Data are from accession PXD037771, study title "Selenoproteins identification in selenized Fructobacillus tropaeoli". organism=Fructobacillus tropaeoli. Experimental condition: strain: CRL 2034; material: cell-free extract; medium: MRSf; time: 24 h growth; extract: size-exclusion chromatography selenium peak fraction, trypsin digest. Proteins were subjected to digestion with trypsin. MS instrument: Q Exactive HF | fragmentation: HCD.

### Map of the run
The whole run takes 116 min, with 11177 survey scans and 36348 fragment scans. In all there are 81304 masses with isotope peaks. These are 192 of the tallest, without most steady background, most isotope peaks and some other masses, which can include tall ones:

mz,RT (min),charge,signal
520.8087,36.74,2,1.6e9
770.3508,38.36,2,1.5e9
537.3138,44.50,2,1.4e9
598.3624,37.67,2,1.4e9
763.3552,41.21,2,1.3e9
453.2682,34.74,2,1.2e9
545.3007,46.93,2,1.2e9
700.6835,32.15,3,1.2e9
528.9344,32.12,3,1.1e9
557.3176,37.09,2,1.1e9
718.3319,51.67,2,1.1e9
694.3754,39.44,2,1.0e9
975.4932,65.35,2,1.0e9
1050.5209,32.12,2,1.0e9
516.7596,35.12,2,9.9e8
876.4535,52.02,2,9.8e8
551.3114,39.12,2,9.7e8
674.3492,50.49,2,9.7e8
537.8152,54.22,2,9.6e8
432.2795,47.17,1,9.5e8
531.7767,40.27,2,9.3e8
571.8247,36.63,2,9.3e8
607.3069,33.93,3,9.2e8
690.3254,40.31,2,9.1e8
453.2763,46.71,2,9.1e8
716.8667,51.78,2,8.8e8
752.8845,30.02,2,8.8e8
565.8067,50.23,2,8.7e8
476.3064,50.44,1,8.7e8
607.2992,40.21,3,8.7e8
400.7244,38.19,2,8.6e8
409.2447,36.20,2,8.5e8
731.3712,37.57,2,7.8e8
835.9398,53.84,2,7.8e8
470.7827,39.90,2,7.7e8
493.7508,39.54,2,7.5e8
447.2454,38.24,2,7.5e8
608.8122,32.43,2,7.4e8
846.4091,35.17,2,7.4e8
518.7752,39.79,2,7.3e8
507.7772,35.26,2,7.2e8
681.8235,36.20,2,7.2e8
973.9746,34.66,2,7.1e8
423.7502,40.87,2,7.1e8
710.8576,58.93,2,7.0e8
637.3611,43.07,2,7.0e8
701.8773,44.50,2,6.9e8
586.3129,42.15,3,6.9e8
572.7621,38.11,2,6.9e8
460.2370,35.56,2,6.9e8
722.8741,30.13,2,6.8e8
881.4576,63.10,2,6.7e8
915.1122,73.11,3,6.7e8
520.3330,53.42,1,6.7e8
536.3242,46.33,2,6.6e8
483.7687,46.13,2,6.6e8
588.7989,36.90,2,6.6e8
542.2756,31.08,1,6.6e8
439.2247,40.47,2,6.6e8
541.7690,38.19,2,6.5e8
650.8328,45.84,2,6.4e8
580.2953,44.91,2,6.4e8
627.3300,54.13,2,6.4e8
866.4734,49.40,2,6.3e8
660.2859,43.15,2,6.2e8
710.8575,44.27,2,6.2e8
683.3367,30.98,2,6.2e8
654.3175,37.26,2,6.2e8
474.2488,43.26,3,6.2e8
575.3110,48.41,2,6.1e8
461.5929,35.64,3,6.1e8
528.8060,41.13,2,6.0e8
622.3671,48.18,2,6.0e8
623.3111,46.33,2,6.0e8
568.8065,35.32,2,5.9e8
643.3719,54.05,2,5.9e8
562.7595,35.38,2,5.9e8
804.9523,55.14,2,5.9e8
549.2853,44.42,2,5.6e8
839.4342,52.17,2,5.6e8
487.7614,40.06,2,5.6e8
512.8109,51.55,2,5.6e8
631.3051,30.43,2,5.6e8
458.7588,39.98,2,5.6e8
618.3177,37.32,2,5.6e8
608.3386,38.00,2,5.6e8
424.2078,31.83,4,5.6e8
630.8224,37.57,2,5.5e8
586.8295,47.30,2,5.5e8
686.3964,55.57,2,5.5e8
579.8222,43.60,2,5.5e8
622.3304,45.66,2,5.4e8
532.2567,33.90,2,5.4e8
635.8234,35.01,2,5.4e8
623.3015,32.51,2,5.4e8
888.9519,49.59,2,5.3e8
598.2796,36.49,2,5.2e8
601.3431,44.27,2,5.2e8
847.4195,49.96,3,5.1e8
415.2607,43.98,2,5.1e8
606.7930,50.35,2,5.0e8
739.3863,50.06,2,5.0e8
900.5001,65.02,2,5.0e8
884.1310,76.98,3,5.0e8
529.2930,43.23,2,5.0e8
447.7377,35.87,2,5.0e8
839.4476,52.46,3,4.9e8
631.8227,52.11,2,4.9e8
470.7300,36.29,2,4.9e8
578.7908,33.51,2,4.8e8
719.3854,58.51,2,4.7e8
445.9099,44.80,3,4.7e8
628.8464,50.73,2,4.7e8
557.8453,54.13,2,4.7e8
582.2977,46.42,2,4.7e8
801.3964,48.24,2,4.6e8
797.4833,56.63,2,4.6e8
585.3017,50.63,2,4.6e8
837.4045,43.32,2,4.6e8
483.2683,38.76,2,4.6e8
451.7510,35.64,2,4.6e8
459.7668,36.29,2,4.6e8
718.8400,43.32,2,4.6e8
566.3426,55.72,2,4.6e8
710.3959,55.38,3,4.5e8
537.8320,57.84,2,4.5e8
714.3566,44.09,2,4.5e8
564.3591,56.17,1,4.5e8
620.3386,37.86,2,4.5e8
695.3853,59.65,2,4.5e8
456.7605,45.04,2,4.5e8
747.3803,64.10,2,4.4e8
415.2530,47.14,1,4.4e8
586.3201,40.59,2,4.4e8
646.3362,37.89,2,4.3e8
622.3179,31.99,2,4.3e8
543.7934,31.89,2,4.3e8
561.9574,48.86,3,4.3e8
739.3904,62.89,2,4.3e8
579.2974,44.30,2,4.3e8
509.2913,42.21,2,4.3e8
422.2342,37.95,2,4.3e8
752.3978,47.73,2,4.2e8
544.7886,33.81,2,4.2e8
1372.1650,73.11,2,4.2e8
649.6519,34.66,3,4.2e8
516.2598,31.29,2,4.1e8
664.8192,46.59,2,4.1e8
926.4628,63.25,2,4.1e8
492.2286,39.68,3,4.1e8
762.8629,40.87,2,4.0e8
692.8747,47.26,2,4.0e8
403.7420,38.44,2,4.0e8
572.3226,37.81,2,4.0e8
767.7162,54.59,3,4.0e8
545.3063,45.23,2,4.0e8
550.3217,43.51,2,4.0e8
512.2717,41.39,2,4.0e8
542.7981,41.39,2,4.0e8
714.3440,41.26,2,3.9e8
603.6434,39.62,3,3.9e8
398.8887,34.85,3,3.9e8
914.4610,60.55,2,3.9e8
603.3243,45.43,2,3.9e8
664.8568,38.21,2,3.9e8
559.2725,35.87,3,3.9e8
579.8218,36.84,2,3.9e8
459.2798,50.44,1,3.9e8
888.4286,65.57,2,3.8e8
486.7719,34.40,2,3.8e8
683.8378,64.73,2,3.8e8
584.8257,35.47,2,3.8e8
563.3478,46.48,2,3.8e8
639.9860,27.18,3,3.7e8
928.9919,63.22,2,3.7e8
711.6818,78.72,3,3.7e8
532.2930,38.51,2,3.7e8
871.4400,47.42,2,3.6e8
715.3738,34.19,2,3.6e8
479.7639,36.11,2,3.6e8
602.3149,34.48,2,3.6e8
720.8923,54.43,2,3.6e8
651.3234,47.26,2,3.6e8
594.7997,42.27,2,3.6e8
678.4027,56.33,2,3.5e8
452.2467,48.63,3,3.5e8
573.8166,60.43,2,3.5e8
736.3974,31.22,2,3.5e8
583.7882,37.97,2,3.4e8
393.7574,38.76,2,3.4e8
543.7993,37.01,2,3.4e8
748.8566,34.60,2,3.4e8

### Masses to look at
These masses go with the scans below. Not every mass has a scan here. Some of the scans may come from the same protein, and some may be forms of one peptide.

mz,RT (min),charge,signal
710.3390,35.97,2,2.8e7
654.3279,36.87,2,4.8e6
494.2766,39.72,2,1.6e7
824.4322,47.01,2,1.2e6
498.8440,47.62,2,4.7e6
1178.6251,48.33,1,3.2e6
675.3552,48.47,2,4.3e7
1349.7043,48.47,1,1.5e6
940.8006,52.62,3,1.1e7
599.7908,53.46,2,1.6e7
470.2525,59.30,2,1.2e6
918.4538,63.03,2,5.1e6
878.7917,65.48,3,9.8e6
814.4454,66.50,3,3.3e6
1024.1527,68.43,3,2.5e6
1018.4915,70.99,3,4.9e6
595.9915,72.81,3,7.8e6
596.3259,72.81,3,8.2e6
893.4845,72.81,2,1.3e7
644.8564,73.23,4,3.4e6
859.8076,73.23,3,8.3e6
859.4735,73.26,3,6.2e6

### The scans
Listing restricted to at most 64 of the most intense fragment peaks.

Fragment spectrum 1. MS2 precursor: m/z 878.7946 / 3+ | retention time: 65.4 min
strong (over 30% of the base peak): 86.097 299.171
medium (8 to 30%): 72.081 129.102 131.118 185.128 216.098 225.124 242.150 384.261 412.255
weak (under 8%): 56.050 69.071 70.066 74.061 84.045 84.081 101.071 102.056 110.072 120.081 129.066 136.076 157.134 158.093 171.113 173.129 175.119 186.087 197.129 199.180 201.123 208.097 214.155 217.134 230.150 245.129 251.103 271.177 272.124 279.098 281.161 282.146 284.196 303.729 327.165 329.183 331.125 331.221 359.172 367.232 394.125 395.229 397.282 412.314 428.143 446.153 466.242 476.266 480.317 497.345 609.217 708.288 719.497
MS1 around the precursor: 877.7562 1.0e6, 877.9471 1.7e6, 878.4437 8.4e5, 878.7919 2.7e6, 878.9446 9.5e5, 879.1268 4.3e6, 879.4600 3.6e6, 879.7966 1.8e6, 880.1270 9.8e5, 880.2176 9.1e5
Interpretation: IQGLISGADDYVTKPFNPLEVMAR [60%] or other [40%]
Annotated peaks: 70.07 imm P; 72.08 imm V; 74.06 imm T; 84.05 imm E-H2O; 84.08 imm K-NH3; 86.10 imm L/I; 101.07 imm Q; 102.06 imm E; 120.08 imm F; 129.07 int GA; 136.08 imm Y; 158.09 y(1)-NH3; 171.11 int GL; 173.13 int IS-CO; 175.12 y(1); 186.09 int QG; 201.12 int IS; 214.16 a(2); 216.10 int SGA; 217.13 int PF-CO; 225.12 b(2)-NH3; 230.15 int TK; 242.15 b(2); 245.13 int PF; 251.10 int DY-CO; 271.18 a(3); 279.10 int DY; 281.16 b(3)-H2O; 282.15 b(3)-NH3; 284.20 int GLI; 299.17 b(3); 329.18 int ISGA; 331.13 int SGAD; 359.17 int PFN; 384.26 a(4); 394.13 int DDY; 395.23 b(4)-NH3; 412.26 b(4); 476.27 y(4)

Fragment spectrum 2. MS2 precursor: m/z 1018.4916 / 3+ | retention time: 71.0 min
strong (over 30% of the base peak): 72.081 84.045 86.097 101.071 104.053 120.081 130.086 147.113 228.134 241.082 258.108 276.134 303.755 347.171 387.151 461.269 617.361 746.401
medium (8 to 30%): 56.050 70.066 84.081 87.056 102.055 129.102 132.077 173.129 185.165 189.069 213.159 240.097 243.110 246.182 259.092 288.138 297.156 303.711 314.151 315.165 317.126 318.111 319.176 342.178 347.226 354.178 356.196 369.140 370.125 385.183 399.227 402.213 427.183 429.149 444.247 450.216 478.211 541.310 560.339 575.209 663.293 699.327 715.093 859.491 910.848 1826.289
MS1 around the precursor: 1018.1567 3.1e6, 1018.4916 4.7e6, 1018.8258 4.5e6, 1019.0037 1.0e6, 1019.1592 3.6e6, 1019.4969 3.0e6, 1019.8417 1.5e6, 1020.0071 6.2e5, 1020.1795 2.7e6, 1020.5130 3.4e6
Interpretation: AGFAMGQGQSLNQVQEEMGMVIEGVNTVK picked at isotope +1 [90%]
Annotated peaks: 72.08 imm V; 84.05 imm E-H2O; 84.08 imm K-NH3; 86.10 imm L/I; 87.06 imm N; 101.07 a(2); 102.06 imm E; 104.05 imm M; 120.08 imm F; 129.10 y(1)-H2O; 130.09 y(1)-NH3; 147.11 y(1); 185.17 int VI-CO; 189.07 int MG; 213.16 int VI; 228.13 int LN; 240.10 int QE-H2O; 241.08 int EE-H2O; 243.11 int NQ; 246.18 y(2); 258.11 int QE; 259.09 int EE; 276.13 b(3); 288.14 int GMV; 297.16 int SLN-H2O; 315.17 int SLN; 317.13 int MGQ; 318.11 int EMG; 319.18 a(4); 342.18 int NQV; 347.17 b(4); 347.23 y(3); 369.14 int QEE-H2O; 387.15 int QEE; 444.25 y(4)-NH3; 450.22 a(5); 461.27 y(4); 478.21 b(5); 560.34 y(5); 617.36 y(6); 663.29 b(7); 746.40 y(7); 859.49 y(8)

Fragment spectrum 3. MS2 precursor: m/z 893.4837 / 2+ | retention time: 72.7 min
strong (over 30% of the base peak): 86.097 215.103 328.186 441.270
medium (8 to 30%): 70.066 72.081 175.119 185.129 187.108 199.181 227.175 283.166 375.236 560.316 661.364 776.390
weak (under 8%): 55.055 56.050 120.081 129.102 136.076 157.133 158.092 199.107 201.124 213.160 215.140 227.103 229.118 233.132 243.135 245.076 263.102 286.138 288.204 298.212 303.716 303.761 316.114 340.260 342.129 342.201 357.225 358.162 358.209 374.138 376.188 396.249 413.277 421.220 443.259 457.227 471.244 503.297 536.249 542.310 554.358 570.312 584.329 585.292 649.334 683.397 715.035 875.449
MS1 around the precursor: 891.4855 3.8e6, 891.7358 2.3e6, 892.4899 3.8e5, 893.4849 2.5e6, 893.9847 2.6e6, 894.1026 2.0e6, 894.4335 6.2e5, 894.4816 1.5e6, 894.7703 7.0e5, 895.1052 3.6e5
Interpretation: DVLILEDIVDTGQSLR [99%]
Annotated peaks: 72.08 imm V; 86.10 imm L/I; 158.09 y(1)-NH3; 175.12 y(1); 187.11 a(2); 199.18 int LI-CO; 201.12 int SL; 213.16 int VL; 215.10 b(2); 215.14 int LE-CO; 227.18 int LI; 229.12 int DI; 243.14 int LE; 245.08 int ED; 288.20 y(2); 328.19 b(3); 340.26 int LIL; 357.23 y(3)-H2O; 358.16 int LED; 358.21 y(3)-NH3; 375.24 y(3); 413.28 a(4); 441.27 b(4); 457.23 int EDIV; 471.24 int ILED; 503.30 y(4); 542.31 y(5)-H2O; 554.36 b(5); 560.32 y(5); 661.36 y(6); 683.40 b(6); 776.39 y(7)

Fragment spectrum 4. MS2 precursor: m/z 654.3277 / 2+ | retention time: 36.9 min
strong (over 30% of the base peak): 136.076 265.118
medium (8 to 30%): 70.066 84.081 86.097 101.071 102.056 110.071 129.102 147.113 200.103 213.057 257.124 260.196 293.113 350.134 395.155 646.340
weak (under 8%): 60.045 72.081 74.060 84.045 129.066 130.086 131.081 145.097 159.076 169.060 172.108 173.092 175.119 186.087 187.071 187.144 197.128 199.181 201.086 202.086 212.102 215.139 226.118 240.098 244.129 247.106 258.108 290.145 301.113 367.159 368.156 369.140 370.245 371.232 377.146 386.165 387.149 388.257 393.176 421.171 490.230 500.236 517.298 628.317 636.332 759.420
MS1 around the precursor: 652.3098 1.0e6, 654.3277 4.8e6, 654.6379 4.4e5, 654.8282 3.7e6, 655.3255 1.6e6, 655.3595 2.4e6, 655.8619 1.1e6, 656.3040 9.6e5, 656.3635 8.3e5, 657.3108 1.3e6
Interpretation: YEGAQIEEQIK [99%]
Annotated peaks: 84.05 imm E-H2O; 84.08 imm K-NH3; 86.10 imm L/I; 101.07 imm Q; 102.06 imm E; 129.07 int GA; 129.10 y(1)-H2O; 130.09 y(1)-NH3; 136.08 imm Y; 147.11 y(1); 159.08 int EG-CO; 169.06 int EG-H2O; 172.11 int AQ-CO; 187.07 int EG; 200.10 int AQ; 240.10 int EQ-H2O; 257.12 int GAQ; 258.11 int EQ; 260.20 y(2); 265.12 a(2); 293.11 b(2); 350.13 b(3); 369.14 int EEQ-H2O; 370.25 y(3)-H2O; 371.23 y(3)-NH3; 386.17 int EGAQ; 387.15 int EEQ; 388.26 y(3); 393.18 a(4); 421.17 b(4); 500.24 int QIEE; 517.30 y(4); 646.34 y(5); 759.42 y(6)

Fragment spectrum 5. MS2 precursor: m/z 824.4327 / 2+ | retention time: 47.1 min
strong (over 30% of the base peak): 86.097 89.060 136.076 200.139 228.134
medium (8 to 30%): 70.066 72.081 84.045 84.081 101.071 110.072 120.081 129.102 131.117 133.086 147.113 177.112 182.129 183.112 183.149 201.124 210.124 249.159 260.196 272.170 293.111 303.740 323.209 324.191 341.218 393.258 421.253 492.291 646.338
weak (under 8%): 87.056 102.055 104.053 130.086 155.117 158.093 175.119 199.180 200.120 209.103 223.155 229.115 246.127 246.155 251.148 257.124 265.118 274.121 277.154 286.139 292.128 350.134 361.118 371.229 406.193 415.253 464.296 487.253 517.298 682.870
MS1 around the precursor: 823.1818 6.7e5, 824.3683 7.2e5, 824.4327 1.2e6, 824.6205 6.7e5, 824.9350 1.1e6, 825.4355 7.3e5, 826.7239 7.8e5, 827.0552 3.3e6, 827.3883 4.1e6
Compared with scan 4, the neutral mass is about 340.21 Da heavier. Recurring here: that scan's y(1), y(2), y(4) and y(5).
Interpretation: QVLYEGAQIEEQIK [75%] or other [25%]
Annotated peaks: 72.08 imm V; 84.05 imm E-H2O; 84.08 imm K-NH3; 86.10 imm L/I; 101.07 a(1); 102.06 imm E; 129.10 y(1)-H2O; 130.09 y(1)-NH3; 136.08 imm Y; 147.11 y(1); 200.14 a(2); 210.12 b(2)-H2O; 228.13 b(2); 249.16 int LY-CO; 257.12 int GAQ; 260.20 y(2); 265.12 int YE-CO; 277.15 int LY; 293.11 int YE; 323.21 b(3)-H2O; 324.19 b(3)-NH3; 341.22 b(3); 350.13 int YEG; 371.23 y(3)-NH3; 487.25 b(4)-NH3; 517.30 y(4); 646.34 y(5)

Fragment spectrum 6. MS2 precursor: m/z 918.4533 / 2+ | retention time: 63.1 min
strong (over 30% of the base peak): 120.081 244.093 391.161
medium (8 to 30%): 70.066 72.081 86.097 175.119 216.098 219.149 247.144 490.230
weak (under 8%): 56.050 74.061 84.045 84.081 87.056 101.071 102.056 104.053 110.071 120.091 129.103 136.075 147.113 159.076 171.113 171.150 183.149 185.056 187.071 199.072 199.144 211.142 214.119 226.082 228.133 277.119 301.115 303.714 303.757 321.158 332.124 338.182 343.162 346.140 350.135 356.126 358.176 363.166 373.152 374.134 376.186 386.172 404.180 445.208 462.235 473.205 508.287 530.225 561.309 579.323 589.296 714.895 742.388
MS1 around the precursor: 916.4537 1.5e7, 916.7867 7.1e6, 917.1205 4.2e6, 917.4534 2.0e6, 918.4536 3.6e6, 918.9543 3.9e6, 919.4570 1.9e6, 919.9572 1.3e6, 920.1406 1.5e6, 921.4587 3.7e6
Interpretation: NEFVVGYGLDYAGLYR [99%]
Annotated peaks: 72.08 imm V; 84.05 imm E-H2O; 86.10 imm L/I; 87.06 a(1); 102.06 imm E; 120.08 imm F; 136.08 imm Y; 171.11 int GL; 171.15 int VV-CO; 175.12 y(1); 199.14 int VV; 216.10 a(2); 219.15 int FV-CO; 226.08 b(2)-H2O; 244.09 b(2); 247.14 int FV; 277.12 int EF; 321.16 y(2)-NH3; 338.18 y(2); 350.14 int DYA; 358.18 int EFV-H2O; 363.17 a(3); 373.15 b(3)-H2O; 374.13 b(3)-NH3; 376.19 int EFV; 391.16 b(3); 462.24 a(4); 473.21 b(4)-NH3; 490.23 b(4); 508.29 y(4); 579.32 y(5); 589.30 b(5); 742.39 y(6)

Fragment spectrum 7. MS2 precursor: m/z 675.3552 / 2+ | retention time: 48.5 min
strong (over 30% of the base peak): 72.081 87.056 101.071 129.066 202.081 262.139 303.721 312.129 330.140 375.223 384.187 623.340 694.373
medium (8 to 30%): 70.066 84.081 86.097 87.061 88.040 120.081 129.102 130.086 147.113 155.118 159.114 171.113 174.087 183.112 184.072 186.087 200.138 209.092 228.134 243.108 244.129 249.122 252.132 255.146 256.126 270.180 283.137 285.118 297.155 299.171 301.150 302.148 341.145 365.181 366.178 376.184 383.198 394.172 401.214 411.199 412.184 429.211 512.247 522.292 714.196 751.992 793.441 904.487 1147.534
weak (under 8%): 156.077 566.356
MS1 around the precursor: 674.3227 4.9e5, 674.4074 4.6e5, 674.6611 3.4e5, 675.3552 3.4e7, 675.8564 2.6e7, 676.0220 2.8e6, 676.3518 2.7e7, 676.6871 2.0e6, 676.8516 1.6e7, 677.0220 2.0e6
Interpretation: GANSVQVATFLDK [99%]
Annotated peaks: 72.08 imm V; 84.08 imm K-NH3; 86.10 imm L/I; 87.06 imm N; 88.04 imm D; 101.07 a(2); 120.08 imm F; 129.07 b(2); 129.10 y(1)-H2O; 130.09 y(1)-NH3; 147.11 y(1); 171.11 int VA; 174.09 int NS-CO; 184.07 int NS-H2O; 186.09 int AN; 200.14 int VQ-CO; 202.08 int NS; 228.13 int VQ; 243.11 b(3); 244.13 y(2)-H2O; 249.12 int TF; 262.14 y(2); 283.14 int NSV-H2O; 299.17 int QVA; 301.15 int NSV; 302.15 a(4); 312.13 b(4)-H2O; 330.14 b(4); 375.22 y(3); 376.18 int FLD; 401.21 a(5); 411.20 b(5)-H2O; 412.18 b(5)-NH3; 429.21 b(5); 522.29 y(4); 623.34 y(5); 694.37 y(6); 793.44 y(7)

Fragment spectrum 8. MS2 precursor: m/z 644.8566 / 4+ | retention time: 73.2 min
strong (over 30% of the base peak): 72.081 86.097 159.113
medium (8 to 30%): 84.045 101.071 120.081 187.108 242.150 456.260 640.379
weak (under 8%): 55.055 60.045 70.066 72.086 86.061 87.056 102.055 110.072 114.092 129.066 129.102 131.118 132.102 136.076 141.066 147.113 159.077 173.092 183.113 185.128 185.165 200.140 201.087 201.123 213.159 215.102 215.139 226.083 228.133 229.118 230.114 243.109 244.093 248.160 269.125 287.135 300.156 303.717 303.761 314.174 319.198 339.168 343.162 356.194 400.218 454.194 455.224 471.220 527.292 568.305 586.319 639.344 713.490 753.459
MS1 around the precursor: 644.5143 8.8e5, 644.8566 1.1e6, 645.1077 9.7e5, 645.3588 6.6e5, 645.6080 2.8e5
Interpretation: SVGTQLAEVLQNLDQQVILAHATK [90%]
Annotated peaks: 60.05 a(1); 72.08 imm V; 84.05 imm E-H2O; 86.10 imm L/I; 87.06 imm N; 101.07 imm Q; 102.06 imm E; 110.07 imm H; 129.10 y(1)-H2O; 141.07 int GT-H2O; 147.11 y(1); 159.08 int GT; 159.11 a(2); 173.09 int AT; 185.13 int LA; 185.17 int VL-CO; 187.11 b(2); 200.14 int NL-CO; 201.09 int AE; 201.12 int EV-CO; 213.16 int VL; 228.13 int NL; 229.12 int EV; 230.11 int TQ; 242.15 int QL; 243.11 int QN; 244.09 int DQ; 248.16 y(2); 269.13 int GTQ-H2O; 287.14 int GTQ; 300.16 int AEV; 319.20 y(3); 343.16 int NLD; 356.19 int LQN; 400.22 int GTQL; 455.22 b(5)-H2O; 456.26 y(4); 471.22 int QNLD; 527.29 y(5); 568.31 b(6)-H2O; 586.32 b(6); 639.34 b(7)-H2O; 640.38 y(6); 753.46 y(7)

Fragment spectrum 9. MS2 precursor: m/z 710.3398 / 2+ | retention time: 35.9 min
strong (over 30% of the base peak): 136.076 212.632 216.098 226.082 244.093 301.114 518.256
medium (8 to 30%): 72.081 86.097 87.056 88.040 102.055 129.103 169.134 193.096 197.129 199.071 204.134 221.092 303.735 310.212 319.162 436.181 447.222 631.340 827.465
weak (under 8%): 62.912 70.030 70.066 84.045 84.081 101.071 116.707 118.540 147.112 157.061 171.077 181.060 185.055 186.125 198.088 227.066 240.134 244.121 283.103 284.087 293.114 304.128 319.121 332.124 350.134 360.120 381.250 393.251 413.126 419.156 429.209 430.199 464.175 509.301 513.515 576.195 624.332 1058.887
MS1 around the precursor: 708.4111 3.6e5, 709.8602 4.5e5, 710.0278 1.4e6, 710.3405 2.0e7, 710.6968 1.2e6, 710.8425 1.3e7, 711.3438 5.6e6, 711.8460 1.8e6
Interpretation: NEGYEPVIAQDGK [99%]
Annotated peaks: 70.07 imm P; 72.08 imm V; 84.05 imm E-H2O; 84.08 imm K-NH3; 86.10 imm L/I; 87.06 a(1); 88.04 imm D; 101.07 imm Q; 102.06 imm E; 129.10 y(1)-H2O; 136.08 imm Y; 147.11 y(1); 169.13 int PV-CO; 186.13 y(2)-H2O; 193.10 int GY-CO; 197.13 int PV; 204.13 y(2); 216.10 a(2); 221.09 int GY; 226.08 b(2)-H2O; 227.07 b(2)-NH3; 244.09 b(2); 283.10 b(3)-H2O; 284.09 b(3)-NH3; 293.11 int YE; 301.11 b(3); 310.21 int PVI; 319.16 y(3); 332.12 int EGY-H2O; 350.13 int EGY; 381.25 int PVIA; 429.21 y(4)-H2O; 436.18 a(4); 447.22 y(4); 464.18 b(4); 518.26 y(5); 576.20 b(5)-NH3; 624.33 int PVIAQD; 631.34 y(6); 827.47 y(8)

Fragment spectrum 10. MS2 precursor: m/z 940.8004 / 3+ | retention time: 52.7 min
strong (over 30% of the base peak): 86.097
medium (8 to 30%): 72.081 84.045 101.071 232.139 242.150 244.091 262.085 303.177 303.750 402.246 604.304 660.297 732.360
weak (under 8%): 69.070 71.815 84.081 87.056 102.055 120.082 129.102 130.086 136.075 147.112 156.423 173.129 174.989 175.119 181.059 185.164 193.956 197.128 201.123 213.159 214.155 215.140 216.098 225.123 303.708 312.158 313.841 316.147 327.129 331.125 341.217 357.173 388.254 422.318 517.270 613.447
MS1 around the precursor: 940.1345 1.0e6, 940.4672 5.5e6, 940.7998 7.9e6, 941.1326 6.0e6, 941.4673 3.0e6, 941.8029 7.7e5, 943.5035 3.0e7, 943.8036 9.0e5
Interpretation: ISSYHGGVTSSNEIQLVTDVQSDVAGR picked at isotope +1 [90%]
Annotated peaks: 72.08 imm V; 84.05 imm E-H2O; 86.10 imm L/I; 87.06 imm N; 101.07 imm Q; 102.06 imm E; 136.08 imm Y; 173.13 a(2); 175.12 y(1); 185.16 int LV-CO; 201.12 b(2); 213.16 int LV; 214.16 int IQ-CO; 216.10 int QS; 232.14 y(2); 242.15 int IQ; 244.09 int NE; 303.18 y(3); 331.13 int SNE; 341.22 int QLV; 402.25 y(4); 517.27 y(5); 604.30 y(6); 660.30 b(13)(2+); 732.36 y(7)

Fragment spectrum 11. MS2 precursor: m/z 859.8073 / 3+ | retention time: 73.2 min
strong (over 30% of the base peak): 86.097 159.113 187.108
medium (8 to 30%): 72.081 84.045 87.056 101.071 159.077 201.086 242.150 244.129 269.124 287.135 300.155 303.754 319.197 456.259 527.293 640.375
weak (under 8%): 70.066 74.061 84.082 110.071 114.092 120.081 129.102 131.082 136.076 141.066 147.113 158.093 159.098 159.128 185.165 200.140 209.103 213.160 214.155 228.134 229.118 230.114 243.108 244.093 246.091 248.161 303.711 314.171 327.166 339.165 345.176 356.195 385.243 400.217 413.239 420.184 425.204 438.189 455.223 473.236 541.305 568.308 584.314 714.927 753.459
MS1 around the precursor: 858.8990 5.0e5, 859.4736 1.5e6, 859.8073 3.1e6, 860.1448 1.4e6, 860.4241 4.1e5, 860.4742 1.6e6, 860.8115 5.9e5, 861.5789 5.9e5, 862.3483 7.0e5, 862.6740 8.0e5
Interpretation: SVGTQLAEVLQNLDQQVILAHATK picked at isotope +1 [90%]
Annotated peaks: 72.08 imm V; 74.06 y(1)(2+); 84.05 imm E-H2O; 84.08 imm K-NH3; 86.10 imm L/I; 87.06 imm N; 101.07 imm Q; 110.07 imm H; 129.10 y(1)-H2O; 131.08 int GT-CO; 141.07 int GT-H2O; 147.11 y(1); 159.08 int GT; 159.11 a(2); 185.17 int VL-CO; 187.11 b(2); 200.14 int NL-CO; 201.09 int AE; 209.10 int AH; 213.16 int VL; 214.16 int QL-CO; 228.13 int NL; 229.12 int EV; 230.11 int TQ; 242.15 int QL; 243.11 int QN; 244.09 int DQ; 244.13 b(3); 248.16 y(2); 269.12 int GTQ-H2O; 287.14 int GTQ; 300.16 int AEV; 314.17 int LAE; 319.20 y(3); 327.17 b(4)-H2O; 345.18 b(4); 356.20 int LQN; 400.22 int GTQL; 413.24 int LAEV; 455.22 b(5)-H2O; 456.26 y(4); 473.24 b(5); 527.29 y(5); 568.31 b(6)-H2O; 640.38 y(6); 753.46 y(7)

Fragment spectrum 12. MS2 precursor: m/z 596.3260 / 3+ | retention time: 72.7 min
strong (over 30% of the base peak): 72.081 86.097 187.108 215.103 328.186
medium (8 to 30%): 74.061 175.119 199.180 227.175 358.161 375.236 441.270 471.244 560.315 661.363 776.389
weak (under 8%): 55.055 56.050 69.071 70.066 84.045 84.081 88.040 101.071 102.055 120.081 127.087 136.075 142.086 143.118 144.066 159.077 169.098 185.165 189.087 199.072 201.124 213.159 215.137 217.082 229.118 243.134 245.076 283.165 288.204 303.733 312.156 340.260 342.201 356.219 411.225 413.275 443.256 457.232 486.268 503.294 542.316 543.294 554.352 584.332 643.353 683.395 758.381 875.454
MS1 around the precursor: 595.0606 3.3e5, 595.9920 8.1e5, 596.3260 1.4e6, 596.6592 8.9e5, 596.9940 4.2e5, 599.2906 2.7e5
Interpretation: DVLILEDIVDTGQSLR picked at isotope +1 [99%]
Annotated peaks: 72.08 imm V; 74.06 imm T; 84.05 imm E-H2O; 86.10 imm L/I; 88.04 a(1); 101.07 imm Q; 102.06 imm E; 159.08 int TG; 175.12 y(1); 185.17 int VL-CO; 187.11 a(2); 189.09 int DT-CO; 199.07 int DT-H2O; 199.18 int LI-CO; 201.12 int SL; 213.16 int VL; 215.10 b(2); 215.14 int LE-CO; 217.08 int DT; 227.18 int LI; 229.12 int DI; 243.13 int LE; 245.08 int ED; 288.20 y(2); 328.19 b(3); 340.26 int LIL; 356.22 int ILE; 358.16 int LED; 375.24 y(3); 413.28 a(4); 441.27 b(4); 457.23 int EDIV; 471.24 int ILED; 486.27 y(4)-NH3; 503.29 y(4); 543.29 y(5)-NH3; 554.35 b(5); 560.32 y(5); 643.35 y(6)-H2O; 661.36 y(6); 683.40 b(6); 758.38 y(7)-H2O; 776.39 y(7); 875.45 y(8)

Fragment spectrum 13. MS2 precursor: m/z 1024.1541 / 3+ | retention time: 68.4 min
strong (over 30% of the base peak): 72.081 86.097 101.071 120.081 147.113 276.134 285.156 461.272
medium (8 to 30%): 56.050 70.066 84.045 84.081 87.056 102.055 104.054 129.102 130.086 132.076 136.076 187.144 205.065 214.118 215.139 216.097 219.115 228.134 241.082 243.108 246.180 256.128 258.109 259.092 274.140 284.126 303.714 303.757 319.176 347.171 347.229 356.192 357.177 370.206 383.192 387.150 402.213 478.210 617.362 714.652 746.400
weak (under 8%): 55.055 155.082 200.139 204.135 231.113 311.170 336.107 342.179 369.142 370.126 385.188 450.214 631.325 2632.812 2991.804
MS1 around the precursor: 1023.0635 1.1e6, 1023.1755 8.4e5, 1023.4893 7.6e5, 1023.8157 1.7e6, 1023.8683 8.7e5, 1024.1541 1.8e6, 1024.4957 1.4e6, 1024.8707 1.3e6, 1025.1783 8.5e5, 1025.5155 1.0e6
Interpretation: AGFAMGQGQSLNQVQEEM[Oxidation]GMVIEGVNTVK picked at isotope +2 [35%] or AGFAMGQGQSLNQVQEEMGM[Oxidation]VIEGVNTVK picked at isotope +2 [30%] or AGFAMGQGQSLN[Deamidated]QVQEEM[Oxidation]GMVIEGVNTVK picked at isotope +1 [10%] or other [25%]
Annotated peaks for the leading candidate: 72.08 imm V; 84.05 imm E-H2O; 84.08 imm K-NH3; 86.10 imm L/I; 87.06 imm N; 101.07 a(2); 102.06 imm E; 104.05 imm M; 120.08 imm F; 129.10 y(1)-H2O; 130.09 y(1)-NH3; 147.11 y(1); 200.14 int LN-CO; 205.07 int M[Oxidation]G; 214.12 int VN; 216.10 int QS; 228.13 int LN; 241.08 int EE-H2O; 243.11 int NQ; 246.18 y(2); 258.11 int QE; 259.09 int EE; 276.13 b(3); 319.18 a(4); 336.11 int M[Oxidation]GM; 342.18 int NQV; 347.17 b(4); 347.23 y(3); 356.19 int LNQ; 357.18 int VQE; 369.14 int QEE-H2O; 387.15 int QEE; 450.21 a(5); 461.27 y(4); 478.21 b(5); 617.36 y(6); 746.40 y(7)

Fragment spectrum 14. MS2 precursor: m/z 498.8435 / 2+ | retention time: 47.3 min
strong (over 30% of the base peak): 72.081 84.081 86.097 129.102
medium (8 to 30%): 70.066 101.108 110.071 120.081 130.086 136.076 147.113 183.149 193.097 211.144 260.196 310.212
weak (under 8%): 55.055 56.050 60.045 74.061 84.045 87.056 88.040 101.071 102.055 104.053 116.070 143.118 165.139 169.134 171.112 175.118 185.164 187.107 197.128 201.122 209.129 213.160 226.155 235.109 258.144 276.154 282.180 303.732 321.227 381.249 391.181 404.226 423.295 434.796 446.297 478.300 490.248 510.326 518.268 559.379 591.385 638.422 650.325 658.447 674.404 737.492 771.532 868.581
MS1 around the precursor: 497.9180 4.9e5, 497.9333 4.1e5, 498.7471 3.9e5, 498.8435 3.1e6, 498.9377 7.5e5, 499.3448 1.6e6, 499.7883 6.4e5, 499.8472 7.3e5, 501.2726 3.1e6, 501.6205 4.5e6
Interpretation: KPLVLSVLK [99%]
Annotated peaks: 60.05 imm S; 70.07 imm P; 72.08 imm V; 84.08 imm K-NH3; 86.10 imm L/I; 101.11 a(1); 129.10 y(1)-H2O; 130.09 y(1)-NH3; 147.11 y(1); 185.16 int LV-CO; 187.11 int SV; 201.12 int LS; 209.13 b(2)-NH3; 211.14 b(4)-NH3(2+); 213.16 int LV; 226.16 b(2); 260.20 y(2); 310.21 int PLV; 321.23 b(3)-H2O; 423.30 int PLVL; 434.80 y(8)(2+); 446.30 y(4); 510.33 int PLVLS; 559.38 y(5); 638.42 b(6); 658.45 y(6); 737.49 b(7); 771.53 y(7); 868.58 y(8)

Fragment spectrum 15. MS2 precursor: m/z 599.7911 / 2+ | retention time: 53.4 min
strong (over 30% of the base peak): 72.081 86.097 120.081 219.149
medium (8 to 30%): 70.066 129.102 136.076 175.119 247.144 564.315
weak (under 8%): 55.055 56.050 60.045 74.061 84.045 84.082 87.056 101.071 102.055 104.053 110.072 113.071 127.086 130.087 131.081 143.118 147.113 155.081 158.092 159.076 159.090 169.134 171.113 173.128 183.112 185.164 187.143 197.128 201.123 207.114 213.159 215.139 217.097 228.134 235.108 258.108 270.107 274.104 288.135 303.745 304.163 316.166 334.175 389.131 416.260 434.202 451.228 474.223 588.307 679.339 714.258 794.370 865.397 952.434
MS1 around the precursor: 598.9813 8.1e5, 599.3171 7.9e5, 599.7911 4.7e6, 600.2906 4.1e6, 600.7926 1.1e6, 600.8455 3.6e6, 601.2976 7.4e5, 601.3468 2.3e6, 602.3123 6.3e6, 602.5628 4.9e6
Interpretation: VFSADDIFER [99%]
Annotated peaks: 60.05 imm S; 72.08 imm V; 84.05 imm E-H2O; 86.10 imm L/I; 102.06 imm E; 120.08 imm F; 131.08 int SA-CO; 158.09 y(1)-NH3; 159.08 int SA; 175.12 y(1); 207.11 int FS-CO; 217.10 int FS-H2O; 219.15 a(2); 235.11 int FS; 247.14 b(2); 274.10 int SAD; 304.16 y(2); 316.17 b(3)-H2O; 334.18 b(3); 389.13 int SADD; 434.20 y(3)-NH3; 451.23 y(3); 564.32 y(4); 679.34 y(5); 794.37 y(6); 865.40 y(7); 952.43 y(8)

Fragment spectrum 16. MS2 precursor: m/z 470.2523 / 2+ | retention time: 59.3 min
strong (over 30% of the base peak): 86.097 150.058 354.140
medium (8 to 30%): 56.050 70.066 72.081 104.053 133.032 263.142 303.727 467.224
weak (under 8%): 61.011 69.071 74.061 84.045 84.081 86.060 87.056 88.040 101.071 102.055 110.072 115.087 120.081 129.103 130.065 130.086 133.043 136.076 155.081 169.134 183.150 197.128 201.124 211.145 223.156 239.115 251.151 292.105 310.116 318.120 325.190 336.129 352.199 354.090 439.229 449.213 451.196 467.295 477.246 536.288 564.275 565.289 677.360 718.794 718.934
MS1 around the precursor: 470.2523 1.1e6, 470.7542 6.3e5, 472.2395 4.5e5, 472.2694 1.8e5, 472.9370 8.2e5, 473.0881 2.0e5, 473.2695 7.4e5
Interpretation: DTHIPILM [95%]
Annotated peaks: 70.07 imm P; 74.06 imm T; 86.10 imm L/I; 88.04 a(1); 104.05 imm M; 110.07 imm H; 150.06 y(1); 183.15 int IP-CO; 211.15 int IP; 223.16 int HI-CO; 239.12 int TH; 251.15 int HI; 263.14 y(2); 336.13 b(3)-H2O; 352.20 int THI; 354.14 b(3); 439.23 a(4); 449.21 b(4)-H2O; 467.22 b(4); 564.28 b(5); 677.36 b(6)

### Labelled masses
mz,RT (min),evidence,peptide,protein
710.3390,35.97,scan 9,NEGYEPVIAQDGK,DNA-binding response regulator (A0A3F3H5H6)
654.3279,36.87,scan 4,YEGAQIEEQIK,gpsA
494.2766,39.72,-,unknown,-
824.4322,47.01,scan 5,QVLYEGAQIEEQIK (uncertain),"gpsA, if the peptide is right"
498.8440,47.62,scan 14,KPLVLSVLK,Hypoxanthine phosphoribosyltransferase (A0A3F3GZE0)
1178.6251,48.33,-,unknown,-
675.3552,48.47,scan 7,GANSVQVATFLDK,Hypoxanthine phosphoribosyltransferase (A0A3F3GZE0)
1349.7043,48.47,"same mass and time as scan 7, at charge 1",GANSVQVATFLDK,Hypoxanthine phosphoribosyltransferase (A0A3F3GZE0)
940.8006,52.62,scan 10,ISSYHGGVTSSNEIQLVTDVQSDVAGR picked at isotope +1,Hypoxanthine phosphoribosyltransferase (A0A3F3GZE0)
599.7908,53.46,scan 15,VFSADDIFER,DNA-binding response regulator (A0A3F3H5H6)
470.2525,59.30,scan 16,DTHIPILM,DNA-binding response regulator (A0A3F3H5H6)
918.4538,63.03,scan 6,NEFVVGYGLDYAGLYR,Hypoxanthine phosphoribosyltransferase (A0A3F3GZE0)
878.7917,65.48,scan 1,IQGLISGADDYVTKPFNPLEVMAR (uncertain),"DNA-binding response regulator (A0A3F3H5H6), if the peptide is right"
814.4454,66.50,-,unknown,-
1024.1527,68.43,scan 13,AGFAMGQGQSLNQVQEEM[Oxidation]GMVIEGVNTVK picked at isotope +2 (only a guess),"gpsA, if the peptide is right"
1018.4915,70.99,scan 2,AGFAMGQGQSLNQVQEEMGMVIEGVNTVK picked at isotope +1,gpsA
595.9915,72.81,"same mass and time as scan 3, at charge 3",DVLILEDIVDTGQSLR,Hypoxanthine phosphoribosyltransferase (A0A3F3GZE0)
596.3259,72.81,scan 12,DVLILEDIVDTGQSLR picked at isotope +1,Hypoxanthine phosphoribosyltransferase (A0A3F3GZE0)
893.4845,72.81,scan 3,DVLILEDIVDTGQSLR,Hypoxanthine phosphoribosyltransferase (A0A3F3GZE0)
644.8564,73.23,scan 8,SVGTQLAEVLQNLDQQVILAHATK,gpsA
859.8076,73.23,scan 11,SVGTQLAEVLQNLDQQVILAHATK picked at isotope +1,gpsA
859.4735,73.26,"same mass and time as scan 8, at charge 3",SVGTQLAEVLQNLDQQVILAHATK,gpsA

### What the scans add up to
- Scans 2, 4, 8 and 11: 3 peptides of Glycerol-3-phosphate dehydrogenase [NAD(P)+] (gpsA, A0ABM9MQ14). These scans cover residues 86-109, 263-291 and 315-325 of its 336 residues. Scans 5 and 13 may belong here too.
- Scans 3, 6, 7, 10, 12 and 14: 5 peptides of Hypoxanthine phosphoribosyltransferase (FTRO_0040450, A0A3F3GZE0). These scans cover residues 34-42, 66-108, 118-130 and 149-164 of its 178 residues.
- Scans 9, 15 and 16: 3 peptides of DNA-binding response regulator (FTRO_0120130, A0A3F3H5H6). These scans cover residues 22-34, 70-77 and 173-182 of its 229 residues. Scan 1 may belong here too.